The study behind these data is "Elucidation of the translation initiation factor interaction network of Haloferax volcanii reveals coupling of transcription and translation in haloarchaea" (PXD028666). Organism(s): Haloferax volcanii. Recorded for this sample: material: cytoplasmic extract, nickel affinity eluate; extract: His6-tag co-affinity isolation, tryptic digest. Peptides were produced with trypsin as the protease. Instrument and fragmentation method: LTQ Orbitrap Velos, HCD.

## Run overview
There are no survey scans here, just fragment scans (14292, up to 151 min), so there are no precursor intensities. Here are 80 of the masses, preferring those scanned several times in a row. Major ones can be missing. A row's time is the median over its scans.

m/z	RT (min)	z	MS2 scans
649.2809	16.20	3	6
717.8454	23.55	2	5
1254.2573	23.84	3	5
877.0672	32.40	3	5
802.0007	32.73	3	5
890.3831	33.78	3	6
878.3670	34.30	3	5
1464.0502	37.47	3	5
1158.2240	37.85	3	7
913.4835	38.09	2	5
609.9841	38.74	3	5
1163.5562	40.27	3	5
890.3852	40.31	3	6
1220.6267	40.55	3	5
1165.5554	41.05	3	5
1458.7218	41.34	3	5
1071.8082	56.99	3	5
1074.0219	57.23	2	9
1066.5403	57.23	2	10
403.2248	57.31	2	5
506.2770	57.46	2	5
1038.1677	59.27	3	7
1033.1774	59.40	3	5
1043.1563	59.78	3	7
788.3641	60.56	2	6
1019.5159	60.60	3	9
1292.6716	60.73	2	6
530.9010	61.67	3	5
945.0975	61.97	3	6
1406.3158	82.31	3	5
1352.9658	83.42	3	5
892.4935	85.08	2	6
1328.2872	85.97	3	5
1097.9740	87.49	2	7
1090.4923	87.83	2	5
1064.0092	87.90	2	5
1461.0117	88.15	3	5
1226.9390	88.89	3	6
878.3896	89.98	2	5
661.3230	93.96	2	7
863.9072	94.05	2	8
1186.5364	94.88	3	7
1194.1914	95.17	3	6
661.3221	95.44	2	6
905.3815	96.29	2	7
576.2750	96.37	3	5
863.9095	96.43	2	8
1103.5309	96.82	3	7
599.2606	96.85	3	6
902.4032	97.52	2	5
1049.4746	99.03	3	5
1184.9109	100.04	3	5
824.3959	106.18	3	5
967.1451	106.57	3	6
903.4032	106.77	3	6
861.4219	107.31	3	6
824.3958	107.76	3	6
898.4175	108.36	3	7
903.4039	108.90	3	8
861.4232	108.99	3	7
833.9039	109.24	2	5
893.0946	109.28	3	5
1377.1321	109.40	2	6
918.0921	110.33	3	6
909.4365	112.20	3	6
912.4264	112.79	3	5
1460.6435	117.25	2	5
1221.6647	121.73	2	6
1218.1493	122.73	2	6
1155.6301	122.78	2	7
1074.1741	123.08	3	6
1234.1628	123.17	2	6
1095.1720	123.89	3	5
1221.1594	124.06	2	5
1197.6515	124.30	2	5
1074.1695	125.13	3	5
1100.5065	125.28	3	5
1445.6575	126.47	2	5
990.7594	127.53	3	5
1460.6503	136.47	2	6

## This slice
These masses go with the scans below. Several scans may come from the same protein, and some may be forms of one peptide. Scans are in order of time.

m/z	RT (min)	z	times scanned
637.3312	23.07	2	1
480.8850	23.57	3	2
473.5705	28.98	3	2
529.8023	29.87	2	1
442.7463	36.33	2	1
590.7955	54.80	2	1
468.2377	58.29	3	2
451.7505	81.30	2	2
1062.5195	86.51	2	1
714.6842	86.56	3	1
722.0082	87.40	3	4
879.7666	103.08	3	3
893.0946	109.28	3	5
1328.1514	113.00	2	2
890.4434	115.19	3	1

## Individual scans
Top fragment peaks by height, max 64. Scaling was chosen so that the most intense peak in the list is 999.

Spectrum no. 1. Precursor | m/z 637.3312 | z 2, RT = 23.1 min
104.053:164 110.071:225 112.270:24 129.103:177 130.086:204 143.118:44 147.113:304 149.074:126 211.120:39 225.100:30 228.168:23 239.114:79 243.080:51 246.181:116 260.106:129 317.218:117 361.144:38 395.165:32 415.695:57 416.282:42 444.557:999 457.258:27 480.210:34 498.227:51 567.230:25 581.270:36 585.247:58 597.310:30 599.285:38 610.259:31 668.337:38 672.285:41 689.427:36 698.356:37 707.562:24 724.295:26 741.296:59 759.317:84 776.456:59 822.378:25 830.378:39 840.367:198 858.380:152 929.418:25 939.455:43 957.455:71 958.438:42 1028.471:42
Candidates:
#1 MQTHSSSVVAVK: 99%
Ions assigned:
m/z 147.113: y1
m/z 110.071: H immonium
m/z 130.086: y1-NH3
m/z 840.367: b8-H2O
m/z 129.103: y1-H2O
m/z 104.053: M immonium
m/z 858.380: b8
m/z 260.106: b2
m/z 317.218: y3
m/z 246.181: y2
m/z 759.317: b7
m/z 239.114: internal-TH
m/z 957.455: b9
m/z 776.456: y8
m/z 741.296: b7-H2O
m/z 585.247: b5
m/z 243.080: b2-NH3
m/z 416.282: y4
m/z 1028.471: b10
m/z 672.285: b6
m/z 830.378: a8
m/z 211.120: internal-TH-CO
m/z 689.427: y7
m/z 480.210: b4-H2O
m/z 225.100: internal-HS
m/z 457.258: y9 2+
m/z 567.230: b5-H2O

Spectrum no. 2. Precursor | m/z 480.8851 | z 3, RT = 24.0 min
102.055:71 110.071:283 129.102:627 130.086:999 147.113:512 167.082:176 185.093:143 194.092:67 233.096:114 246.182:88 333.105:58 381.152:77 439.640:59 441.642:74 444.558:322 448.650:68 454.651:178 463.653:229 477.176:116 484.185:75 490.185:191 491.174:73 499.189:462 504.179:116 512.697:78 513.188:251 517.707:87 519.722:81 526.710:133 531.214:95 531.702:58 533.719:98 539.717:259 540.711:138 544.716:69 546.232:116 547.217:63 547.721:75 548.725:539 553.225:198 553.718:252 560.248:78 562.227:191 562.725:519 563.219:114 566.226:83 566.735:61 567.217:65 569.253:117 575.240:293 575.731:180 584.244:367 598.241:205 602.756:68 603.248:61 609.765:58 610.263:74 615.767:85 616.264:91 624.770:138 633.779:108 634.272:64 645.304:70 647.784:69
Candidates:
#1 EMQTHSSSVVAVK with a calcium ion in place of two protons (+37.947 Da); the site is not settled: 90%
Ions assigned:
m/z 130.086: y1-NH3
m/z 129.102: y1-H2O
m/z 562.725: b10 2+
m/z 147.113: y1
m/z 110.071: H immonium
m/z 553.718: b10-H2O 2+
m/z 513.188: b9 2+
m/z 463.653: b8 2+
m/z 598.241: b11 2+
m/z 454.651: b8-H2O 2+
m/z 504.179: b9-H2O 2+
m/z 246.182: y2
m/z 333.105: b5 2+

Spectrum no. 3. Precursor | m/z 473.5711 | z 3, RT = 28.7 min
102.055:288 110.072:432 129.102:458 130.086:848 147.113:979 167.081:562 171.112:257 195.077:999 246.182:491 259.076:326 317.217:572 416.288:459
Compared with scan 1, the neutral mass is about 145.04 Da heavier. Recurring here: scan 1's y1, y2, y3 and y4.
Candidates:
#1 EM(ox)QTHSSSVVAVK: 90%
Ions assigned:
m/z 147.113: y1
m/z 130.086: y1-NH3
m/z 317.217: y3
m/z 246.182: y2
m/z 416.288: y4
m/z 129.102: y1-H2O
m/z 110.072: H immonium
m/z 259.076: b2-H2O
m/z 102.055: a1
m/z 171.112: internal-VA

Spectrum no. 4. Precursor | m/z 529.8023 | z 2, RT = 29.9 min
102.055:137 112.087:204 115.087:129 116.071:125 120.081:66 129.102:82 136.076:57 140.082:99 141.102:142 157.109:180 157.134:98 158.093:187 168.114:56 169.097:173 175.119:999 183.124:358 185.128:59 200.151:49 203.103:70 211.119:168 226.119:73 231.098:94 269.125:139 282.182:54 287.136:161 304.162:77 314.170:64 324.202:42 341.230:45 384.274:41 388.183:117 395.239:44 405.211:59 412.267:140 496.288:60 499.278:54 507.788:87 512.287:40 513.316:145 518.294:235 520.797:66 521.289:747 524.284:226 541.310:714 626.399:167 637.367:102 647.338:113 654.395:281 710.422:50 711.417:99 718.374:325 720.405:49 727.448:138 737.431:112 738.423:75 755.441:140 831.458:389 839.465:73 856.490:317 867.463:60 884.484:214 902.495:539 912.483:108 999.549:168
Candidates:
#1 RALAELTER: 99%
Ions assigned:
m/z 175.119: y1
m/z 521.289: p-NH3 2+
m/z 541.310: b5
m/z 902.495: y8
m/z 831.458: y7
m/z 718.374: y6
m/z 856.490: a8
m/z 654.395: b6
m/z 518.294: y4
m/z 524.284: b5-NH3
m/z 884.484: b8
m/z 112.087: R-NH3 immonium
m/z 158.093: y1-NH3
m/z 157.109: y1-H2O
m/z 211.119: b2-NH3
m/z 626.399: a6
m/z 287.136: y2-NH3
m/z 513.316: a5
m/z 755.441: b7
m/z 412.267: b4
m/z 727.448: a7
m/z 102.055: E immonium
m/z 388.183: y3-NH3
m/z 647.338: y5
m/z 737.431: b7-H2O
m/z 637.367: b6-NH3
m/z 157.134: internal-AL-CO
m/z 231.098: internal-TE
m/z 304.162: y2
m/z 738.423: b7-NH3
m/z 203.103: internal-TE-CO
m/z 520.797: p-H2O 2+
m/z 314.170: internal-LAE
m/z 867.463: b8-NH3
m/z 185.128: internal-AL
m/z 405.211: y3
m/z 200.151: a2
m/z 341.230: b3
m/z 395.239: b4-NH3
m/z 324.202: b3-NH3
m/z 384.274: a4

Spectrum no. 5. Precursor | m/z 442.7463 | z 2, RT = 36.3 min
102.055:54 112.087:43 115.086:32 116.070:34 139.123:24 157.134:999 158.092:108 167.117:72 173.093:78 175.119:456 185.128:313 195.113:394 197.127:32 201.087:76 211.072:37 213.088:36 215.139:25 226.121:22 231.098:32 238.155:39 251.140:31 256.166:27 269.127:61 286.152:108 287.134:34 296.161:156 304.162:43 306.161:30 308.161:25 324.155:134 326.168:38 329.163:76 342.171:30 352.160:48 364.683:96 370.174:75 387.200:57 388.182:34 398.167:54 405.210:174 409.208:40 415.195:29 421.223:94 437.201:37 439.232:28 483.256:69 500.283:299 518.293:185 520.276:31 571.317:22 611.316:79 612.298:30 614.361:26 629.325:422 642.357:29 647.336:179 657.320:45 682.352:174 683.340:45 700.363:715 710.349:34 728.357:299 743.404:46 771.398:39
Candidates: none found

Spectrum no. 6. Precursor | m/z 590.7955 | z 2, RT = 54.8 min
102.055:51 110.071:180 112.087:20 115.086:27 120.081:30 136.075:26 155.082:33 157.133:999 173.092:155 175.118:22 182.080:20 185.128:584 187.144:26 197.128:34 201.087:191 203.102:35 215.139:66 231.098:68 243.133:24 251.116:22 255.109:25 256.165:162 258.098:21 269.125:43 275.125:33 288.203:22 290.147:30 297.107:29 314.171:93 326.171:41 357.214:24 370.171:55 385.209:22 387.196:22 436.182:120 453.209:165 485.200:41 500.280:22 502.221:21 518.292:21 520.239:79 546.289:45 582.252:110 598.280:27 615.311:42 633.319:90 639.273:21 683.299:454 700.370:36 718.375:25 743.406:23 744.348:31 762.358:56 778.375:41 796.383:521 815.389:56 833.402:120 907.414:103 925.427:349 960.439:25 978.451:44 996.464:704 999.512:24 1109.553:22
Candidates:
#1 ALAELTERDY: 99%
Ions assigned:
m/z 157.133: a2
m/z 996.464: y8
m/z 185.128: b2
m/z 796.383: y6
m/z 683.299: y5
m/z 925.427: y7
m/z 201.087: internal-AE
m/z 453.209: y3
m/z 256.165: b3
m/z 173.092: internal-AE-CO
m/z 436.182: y3-NH3
m/z 582.252: y4
m/z 907.414: y7-H2O
m/z 314.171: internal-LAE
m/z 231.098: internal-TE
m/z 215.139: internal-LT
m/z 102.055: E immonium
m/z 978.451: y8-H2O
m/z 778.375: y6-H2O
m/z 203.102: internal-TE-CO
m/z 197.128: internal-LT-H2O
m/z 297.107: y2
m/z 187.144: internal-LT-CO
m/z 136.075: Y immonium
m/z 243.133: internal-EL
m/z 999.512: b9
m/z 357.214: a4
m/z 500.280: internal-LTER
m/z 385.209: b4
m/z 1109.553: y9
m/z 387.196: internal-TER
m/z 182.080: y1
m/z 112.087: R-NH3 immonium

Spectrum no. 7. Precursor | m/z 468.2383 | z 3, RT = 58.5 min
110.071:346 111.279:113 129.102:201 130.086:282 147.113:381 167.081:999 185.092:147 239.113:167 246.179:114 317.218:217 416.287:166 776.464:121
Compared with scan 3, this peptide measures about 16.00 Da lighter. The peaks in common include that scan's y1, y2, y3 and y4.
Candidates:
#1 EMQTHSSSVVAVK: 90%
Ions assigned:
m/z 147.113: y1
m/z 110.071: H immonium
m/z 130.086: y1-NH3
m/z 317.218: y3
m/z 129.102: y1-H2O
m/z 239.113: internal-TH
m/z 416.287: y4
m/z 776.464: y8
m/z 246.179: y2

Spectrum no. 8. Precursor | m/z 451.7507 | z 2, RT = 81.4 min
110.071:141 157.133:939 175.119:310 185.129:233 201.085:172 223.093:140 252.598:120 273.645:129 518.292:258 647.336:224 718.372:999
Relative to scan 4, this peptide measures about 156.10 Da lighter. Shared peaks include that scan's y1, y4, y5 and y6. Moved by the same mass: scan 4's b3 to 185.129 (b2 here).
Candidates:
#1 ALAELTER: 98%
Ions assigned:
m/z 718.372: y6
m/z 157.133: a2
m/z 175.119: y1
m/z 518.292: y4
m/z 185.129: b2
m/z 647.336: y5
m/z 201.085: internal-AE

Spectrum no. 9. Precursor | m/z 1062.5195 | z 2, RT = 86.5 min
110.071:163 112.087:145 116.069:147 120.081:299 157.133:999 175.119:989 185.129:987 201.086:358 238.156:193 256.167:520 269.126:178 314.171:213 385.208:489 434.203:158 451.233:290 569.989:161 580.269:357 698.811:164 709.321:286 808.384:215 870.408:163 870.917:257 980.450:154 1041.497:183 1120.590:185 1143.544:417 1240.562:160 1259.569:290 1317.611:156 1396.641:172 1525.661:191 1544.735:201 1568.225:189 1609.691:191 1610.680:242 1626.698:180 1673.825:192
Against scan 6, this peptide measures about 943.45 Da heavier. Recurring here: scan 6's b2, b3 and b4. Moved by the same mass: scan 6's y2 to 1240.562 (y10 here), y3 to 1396.641 (y11 here).
Candidates:
#1 ALAELTERD(-h2o)YATVEEFER: 75%
#2 ALAELT(-h2o)ERDYATVEEFER: 5%
#3 ALAELTE(-h2o)RDYATVEEFER: 5%
Too few site-determining ions to place the modification firmly.
Ions assigned (top candidate):
m/z 157.133: a2
m/z 175.119: y1
m/z 185.129: b2
m/z 256.167: b3
m/z 385.208: b4
m/z 1143.544: y9
m/z 201.086: internal-AE
m/z 580.269: y4
m/z 120.081: F immonium
m/z 451.233: y3
m/z 709.321: y5
m/z 870.917: y14 2+ isotope
m/z 808.384: y6
m/z 314.171: internal-LAE
m/z 1544.735: b14
m/z 238.156: b3-H2O
m/z 1673.825: b15
m/z 1609.691: y13-NH3
m/z 1396.641: y11
m/z 870.408: y14 2+
m/z 1240.562: y10
m/z 434.203: y3-NH3
m/z 980.450: y8
m/z 112.087: R-NH3 immonium

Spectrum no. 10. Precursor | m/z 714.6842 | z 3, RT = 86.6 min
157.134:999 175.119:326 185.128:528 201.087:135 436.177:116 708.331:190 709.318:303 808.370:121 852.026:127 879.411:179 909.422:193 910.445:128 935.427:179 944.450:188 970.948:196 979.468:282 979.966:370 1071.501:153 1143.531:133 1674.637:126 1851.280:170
Candidates:
#1 ALAELTERDYATVEEFER: 90%
Ions assigned:
m/z 157.134: a2
m/z 185.128: b2
m/z 979.966: y16 2+ isotope
m/z 175.119: y1
m/z 709.318: y5
m/z 979.468: y16 2+
m/z 970.948: y16-NH3 2+
m/z 909.422: y7
m/z 935.427: y15-NH3 2+
m/z 879.411: y14 2+
m/z 201.087: internal-AE
m/z 1143.531: y9
m/z 808.370: y6

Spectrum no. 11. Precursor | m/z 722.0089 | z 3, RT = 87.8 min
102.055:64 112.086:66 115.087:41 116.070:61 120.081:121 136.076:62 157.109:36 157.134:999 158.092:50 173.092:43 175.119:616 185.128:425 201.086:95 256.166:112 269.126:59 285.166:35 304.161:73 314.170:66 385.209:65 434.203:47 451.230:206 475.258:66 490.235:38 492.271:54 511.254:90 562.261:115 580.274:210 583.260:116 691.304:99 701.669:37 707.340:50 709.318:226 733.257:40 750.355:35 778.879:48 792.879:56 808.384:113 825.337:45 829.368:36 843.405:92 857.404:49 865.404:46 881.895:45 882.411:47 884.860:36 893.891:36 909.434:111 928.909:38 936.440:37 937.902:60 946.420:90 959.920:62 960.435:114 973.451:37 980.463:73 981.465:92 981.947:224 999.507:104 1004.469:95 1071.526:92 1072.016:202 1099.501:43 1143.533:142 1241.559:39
Relative to scan 10, the neutral mass is about 21.97 Da heavier. The peaks in common include that scan's b2, y1, y5, y6, y7 and y9.
Candidates:
#1 ALAELTERDYATVEEFER + a sodium ion in place of a proton (+21.982 Da) (site open): 90%
Ions assigned:
m/z 157.134: a2
m/z 175.119: y1
m/z 185.128: b2
m/z 709.318: y5
m/z 981.947: y16-NH3 2+
m/z 580.274: y4
m/z 451.230: y3
m/z 1143.533: y9
m/z 120.081: F immonium
m/z 562.261: y4-H2O
m/z 808.384: y6
m/z 256.166: b3
m/z 909.434: y7
m/z 691.304: y5-H2O
m/z 1004.469: b9-NH3
m/z 201.086: internal-AE
m/z 946.420: y15-NH3 2+
m/z 511.254: b9 2+
m/z 980.463: y8
m/z 304.161: y2
m/z 112.086: R-NH3 immonium
m/z 314.170: internal-LAE
m/z 385.209: b4
m/z 102.055: E immonium
m/z 136.076: Y immonium
m/z 792.879: b14 2+
m/z 158.092: y1-NH3
m/z 857.404: b15 2+
m/z 434.203: y3-NH3
m/z 881.895: y14-NH3 2+
m/z 173.092: internal-AT
m/z 157.109: y1-H2O

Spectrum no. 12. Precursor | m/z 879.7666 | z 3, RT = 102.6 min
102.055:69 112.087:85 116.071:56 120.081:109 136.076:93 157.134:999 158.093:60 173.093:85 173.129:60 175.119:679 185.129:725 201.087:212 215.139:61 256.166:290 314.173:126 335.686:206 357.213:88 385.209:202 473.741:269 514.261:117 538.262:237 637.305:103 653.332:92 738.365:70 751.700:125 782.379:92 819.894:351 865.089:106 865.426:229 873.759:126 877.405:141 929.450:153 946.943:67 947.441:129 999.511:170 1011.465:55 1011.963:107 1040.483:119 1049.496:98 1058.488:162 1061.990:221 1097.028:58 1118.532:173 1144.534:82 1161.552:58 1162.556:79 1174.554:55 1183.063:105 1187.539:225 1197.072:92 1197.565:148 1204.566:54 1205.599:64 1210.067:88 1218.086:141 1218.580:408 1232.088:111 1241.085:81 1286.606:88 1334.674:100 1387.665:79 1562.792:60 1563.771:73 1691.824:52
Compared with scan 10, this peptide measures about 495.25 Da heavier. Recurring here: that scan's b2 and y1. Moved by the same mass: that scan's y5 to 1204.566 (y9 here).
Candidates:
#1 ALAELTERDYATVEEFERD(-h2o)LER: 65%
#2 ALAELTERDYATVEEFERDLE(-h2o)R: 25%
Too few site-determining ions to place the modification firmly.
Ions assigned (top candidate):
m/z 157.134: a2
m/z 185.129: b2
m/z 175.119: y1
m/z 1218.580: y20-NH3 2+
m/z 819.894: y13 2+
m/z 256.166: b3
m/z 473.741: y7 2+
m/z 538.262: y8 2+
m/z 1187.539: y9-NH3
m/z 1061.990: y17-NH3 2+
m/z 201.087: internal-AE
m/z 335.686: y5 2+
m/z 385.209: b4
m/z 1118.532: y18-NH3 2+
m/z 999.511: b9
m/z 1058.488: y8-NH3
m/z 929.450: y7-NH3
m/z 877.405: y14 2+
m/z 1218.086: y20-H2O 2+
m/z 947.441: y15-NH3 2+ isotope
m/z 873.759: p-H2O 3+
m/z 314.173: internal-LAE
m/z 514.261: y4
m/z 1232.088: b21 2+
m/z 120.081: F immonium
m/z 1011.963: y16-NH3 2+ isotope
m/z 136.076: Y immonium
m/z 653.332: y5-NH3
m/z 782.379: y6-NH3
m/z 357.213: a4
m/z 1286.606: y10-NH3
m/z 112.087: R-NH3 immonium
m/z 173.093: internal-AT
m/z 738.365: y12 2+
m/z 102.055: E immonium
m/z 946.943: y15-NH3 2+
m/z 215.139: internal-LT
m/z 158.093: y1-NH3
m/z 1011.465: y16-NH3 2+
m/z 1204.566: y9
m/z 1691.824: b15

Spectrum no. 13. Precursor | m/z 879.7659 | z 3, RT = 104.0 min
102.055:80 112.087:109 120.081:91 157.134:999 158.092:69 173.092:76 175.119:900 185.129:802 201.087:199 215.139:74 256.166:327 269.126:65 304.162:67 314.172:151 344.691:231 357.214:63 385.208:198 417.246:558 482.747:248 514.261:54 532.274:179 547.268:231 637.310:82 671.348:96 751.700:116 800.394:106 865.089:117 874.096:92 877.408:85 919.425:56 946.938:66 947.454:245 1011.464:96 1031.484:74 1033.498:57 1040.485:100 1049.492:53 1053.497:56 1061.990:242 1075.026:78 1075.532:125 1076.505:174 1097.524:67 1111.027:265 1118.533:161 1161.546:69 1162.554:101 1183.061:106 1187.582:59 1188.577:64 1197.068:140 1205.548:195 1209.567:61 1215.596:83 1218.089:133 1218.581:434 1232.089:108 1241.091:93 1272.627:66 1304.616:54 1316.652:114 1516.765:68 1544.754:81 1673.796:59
Compared with scan 6, this peptide measures about 1456.70 Da heavier. The peaks in common include scan 6's b2, b3 and b4.
Candidates:
#1 ALAELTERD(-h2o)YATVEEFERDLER: 75%
Ions assigned:
m/z 157.134: a2
m/z 175.119: y1
m/z 185.129: b2
m/z 417.246: y3
m/z 1218.581: y20-NH3 2+
m/z 256.166: b3
m/z 1111.027: b19 2+
m/z 482.747: y7 2+
m/z 947.454: y7-NH3
m/z 1061.990: y17-NH3 2+
m/z 344.691: y5 2+
m/z 547.268: y8 2+
m/z 201.087: internal-AE
m/z 385.208: b4
m/z 1205.548: y9-NH3
m/z 532.274: y4
m/z 1076.505: y8-NH3
m/z 1118.533: y18-NH3 2+
m/z 314.172: internal-LAE
m/z 1218.089: y20-H2O 2+
m/z 1316.652: b12
m/z 112.087: R-NH3 immonium
m/z 1232.089: b21 2+
m/z 800.394: y6-NH3
m/z 1183.061: y19-NH3 2+
m/z 1011.464: y16-NH3 2+
m/z 671.348: y5-NH3
m/z 874.096: p-NH3 3+
m/z 120.081: F immonium
m/z 877.408: y14 2+
m/z 1215.596: b11
m/z 1544.754: b14
m/z 102.055: E immonium
m/z 173.092: internal-AT
m/z 215.139: internal-LT
m/z 158.092: y1-NH3
m/z 1516.765: a14
m/z 304.162: y2
m/z 946.938: y15-NH3 2+
m/z 357.214: a4
m/z 1673.796: b15
m/z 1304.616: y10-NH3
m/z 514.261: y4-H2O

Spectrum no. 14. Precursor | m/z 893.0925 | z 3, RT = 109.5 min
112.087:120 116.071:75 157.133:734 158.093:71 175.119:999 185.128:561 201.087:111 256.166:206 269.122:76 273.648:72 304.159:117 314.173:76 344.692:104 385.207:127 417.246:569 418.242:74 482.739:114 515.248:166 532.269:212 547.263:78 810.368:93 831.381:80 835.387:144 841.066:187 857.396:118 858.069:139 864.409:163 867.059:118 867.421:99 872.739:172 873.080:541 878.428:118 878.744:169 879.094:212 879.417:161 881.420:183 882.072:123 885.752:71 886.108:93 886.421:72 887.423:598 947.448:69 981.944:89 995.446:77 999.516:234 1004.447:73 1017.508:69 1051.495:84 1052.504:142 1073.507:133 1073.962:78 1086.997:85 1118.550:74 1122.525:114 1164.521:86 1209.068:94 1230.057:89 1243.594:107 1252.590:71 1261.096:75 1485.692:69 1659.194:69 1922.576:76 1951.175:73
Candidates:
#1 ALAELTERDYATVEEFERDLER with a sodium ion in place of a proton (+21.982 Da) (unlocalised): 40%
Ions assigned:
m/z 175.119: y1
m/z 157.133: a2
m/z 887.423: p-NH3 3+
m/z 417.246: y3
m/z 185.128: b2
m/z 532.269: y4
m/z 256.166: b3
m/z 515.248: y4-NH3
m/z 1073.507: b18 2+
m/z 112.087: R-NH3 immonium
m/z 857.396: b15 2+
m/z 304.159: y2
m/z 482.739: y7 2+
m/z 1122.525: b19-NH3 2+
m/z 1243.594: b21-NH3 2+
m/z 344.692: y5 2+
m/z 547.263: y8 2+
m/z 995.446: b17 2+
m/z 1004.447: b9-NH3
m/z 886.421: y14 2+
m/z 158.093: y1-NH3
m/z 947.448: y7-NH3

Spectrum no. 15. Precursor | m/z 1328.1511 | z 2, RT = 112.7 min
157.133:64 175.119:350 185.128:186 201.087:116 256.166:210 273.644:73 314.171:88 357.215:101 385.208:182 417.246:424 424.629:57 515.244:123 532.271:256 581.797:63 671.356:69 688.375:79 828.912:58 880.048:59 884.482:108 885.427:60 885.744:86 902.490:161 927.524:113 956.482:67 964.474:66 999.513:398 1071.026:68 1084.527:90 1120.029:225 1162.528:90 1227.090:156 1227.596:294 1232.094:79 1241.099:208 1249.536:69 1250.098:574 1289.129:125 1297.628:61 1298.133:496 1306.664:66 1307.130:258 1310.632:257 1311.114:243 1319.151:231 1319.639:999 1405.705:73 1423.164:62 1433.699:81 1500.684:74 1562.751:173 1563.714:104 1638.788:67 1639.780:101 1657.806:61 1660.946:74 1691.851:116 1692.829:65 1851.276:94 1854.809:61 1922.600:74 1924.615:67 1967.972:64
Against scan 6, this peptide measures about 1474.71 Da heavier. Recurring here: scan 6's b2, b3, b4 and b9.
Candidates:
#1 ALAELTERDYATVEEFERDLER: 99%
Ions assigned:
m/z 1319.639: p-NH3 2+
m/z 417.246: y3
m/z 999.513: b9
m/z 175.119: y1
m/z 1227.596: y20-H2O 2+ isotope
m/z 532.271: y4
m/z 1319.151: p-H2O 2+
m/z 1120.029: b19 2+
m/z 256.166: b3
m/z 1241.099: b21 2+
m/z 185.128: b2
m/z 385.208: b4
m/z 1227.090: y20-H2O 2+
m/z 515.244: y4-NH3
m/z 201.087: internal-AE
m/z 884.482: b8
m/z 357.215: a4
m/z 1639.780: y13-H2O isotope
m/z 314.171: internal-LAE
m/z 1232.094: b21-H2O 2+
m/z 688.375: y5
m/z 1638.788: y13-H2O
m/z 964.474: y7
m/z 157.133: a2

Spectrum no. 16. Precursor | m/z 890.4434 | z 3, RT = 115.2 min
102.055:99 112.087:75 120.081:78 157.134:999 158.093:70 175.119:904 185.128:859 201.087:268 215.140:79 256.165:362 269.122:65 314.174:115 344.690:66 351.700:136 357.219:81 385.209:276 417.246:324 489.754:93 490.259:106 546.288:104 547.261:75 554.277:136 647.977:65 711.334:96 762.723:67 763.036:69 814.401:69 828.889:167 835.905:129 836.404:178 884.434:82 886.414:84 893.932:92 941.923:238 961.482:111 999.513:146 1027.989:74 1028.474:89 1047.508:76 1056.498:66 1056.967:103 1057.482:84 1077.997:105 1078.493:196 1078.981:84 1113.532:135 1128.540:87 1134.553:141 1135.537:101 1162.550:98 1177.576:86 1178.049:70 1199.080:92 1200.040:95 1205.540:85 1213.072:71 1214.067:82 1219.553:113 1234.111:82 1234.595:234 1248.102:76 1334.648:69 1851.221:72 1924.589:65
Candidates: no peptide assigned

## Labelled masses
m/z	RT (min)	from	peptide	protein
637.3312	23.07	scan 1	MQTHSSSVVAVK	Translation initiation factor eIF-2B (A0A6C0UW22)
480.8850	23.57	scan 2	EMQTHSSSVVAVK and a calcium ion in place of two protons (+37.947 Da), position not fixed by the fragments	Translation initiation factor eIF-2B (A0A6C0UW22)
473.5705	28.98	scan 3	EM(ox)QTHSSSVVAVK	Translation initiation factor eIF-2B (A0A6C0UW22)
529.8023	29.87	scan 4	RALAELTER	Translation initiation factor eIF-2B (A0A6C0UW22)
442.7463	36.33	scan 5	unassigned	-
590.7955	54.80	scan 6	ALAELTERDY	Translation initiation factor eIF-2B (A0A6C0UW22)
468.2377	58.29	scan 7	EMQTHSSSVVAVK	Translation initiation factor eIF-2B (A0A6C0UW22)
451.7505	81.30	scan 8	ALAELTER	Translation initiation factor eIF-2B (A0A6C0UW22)
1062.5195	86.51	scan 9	ALAELTERD(-h2o)YATVEEFER (site uncertain)	Translation initiation factor eIF-2B (A0A6C0UW22)
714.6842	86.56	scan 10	ALAELTERDYATVEEFER	Translation initiation factor eIF-2B (A0A6C0UW22)
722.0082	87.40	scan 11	ALAELTERDYATVEEFER + a sodium ion in place of a proton (+21.982 Da) (site open)	Translation initiation factor eIF-2B (A0A6C0UW22)
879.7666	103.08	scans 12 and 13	ALAELTERD(-h2o)YATVEEFERDLER (uncertain)	Translation initiation factor eIF-2B (A0A6C0UW22), if the peptide is right
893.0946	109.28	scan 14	ALAELTERDYATVEEFERDLER plus a sodium ion in place of a proton (+21.982 Da), site not determined (only a guess)	Translation initiation factor eIF-2B (A0A6C0UW22), if the peptide is right
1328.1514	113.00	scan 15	ALAELTERDYATVEEFERDLER	Translation initiation factor eIF-2B (A0A6C0UW22)
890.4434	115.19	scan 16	unassigned	-

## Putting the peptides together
- Scans 1, 2, 3, 4, 6, 7, 8, 9, 10, 11, 12 and 15: 7 peptides of Translation initiation factor eIF-2B (FQA18_04565, A0A6C0UW22). These scans cover residues 11-23 and 26-48 of its 282 residues. Scans 13 and 14 may belong here too.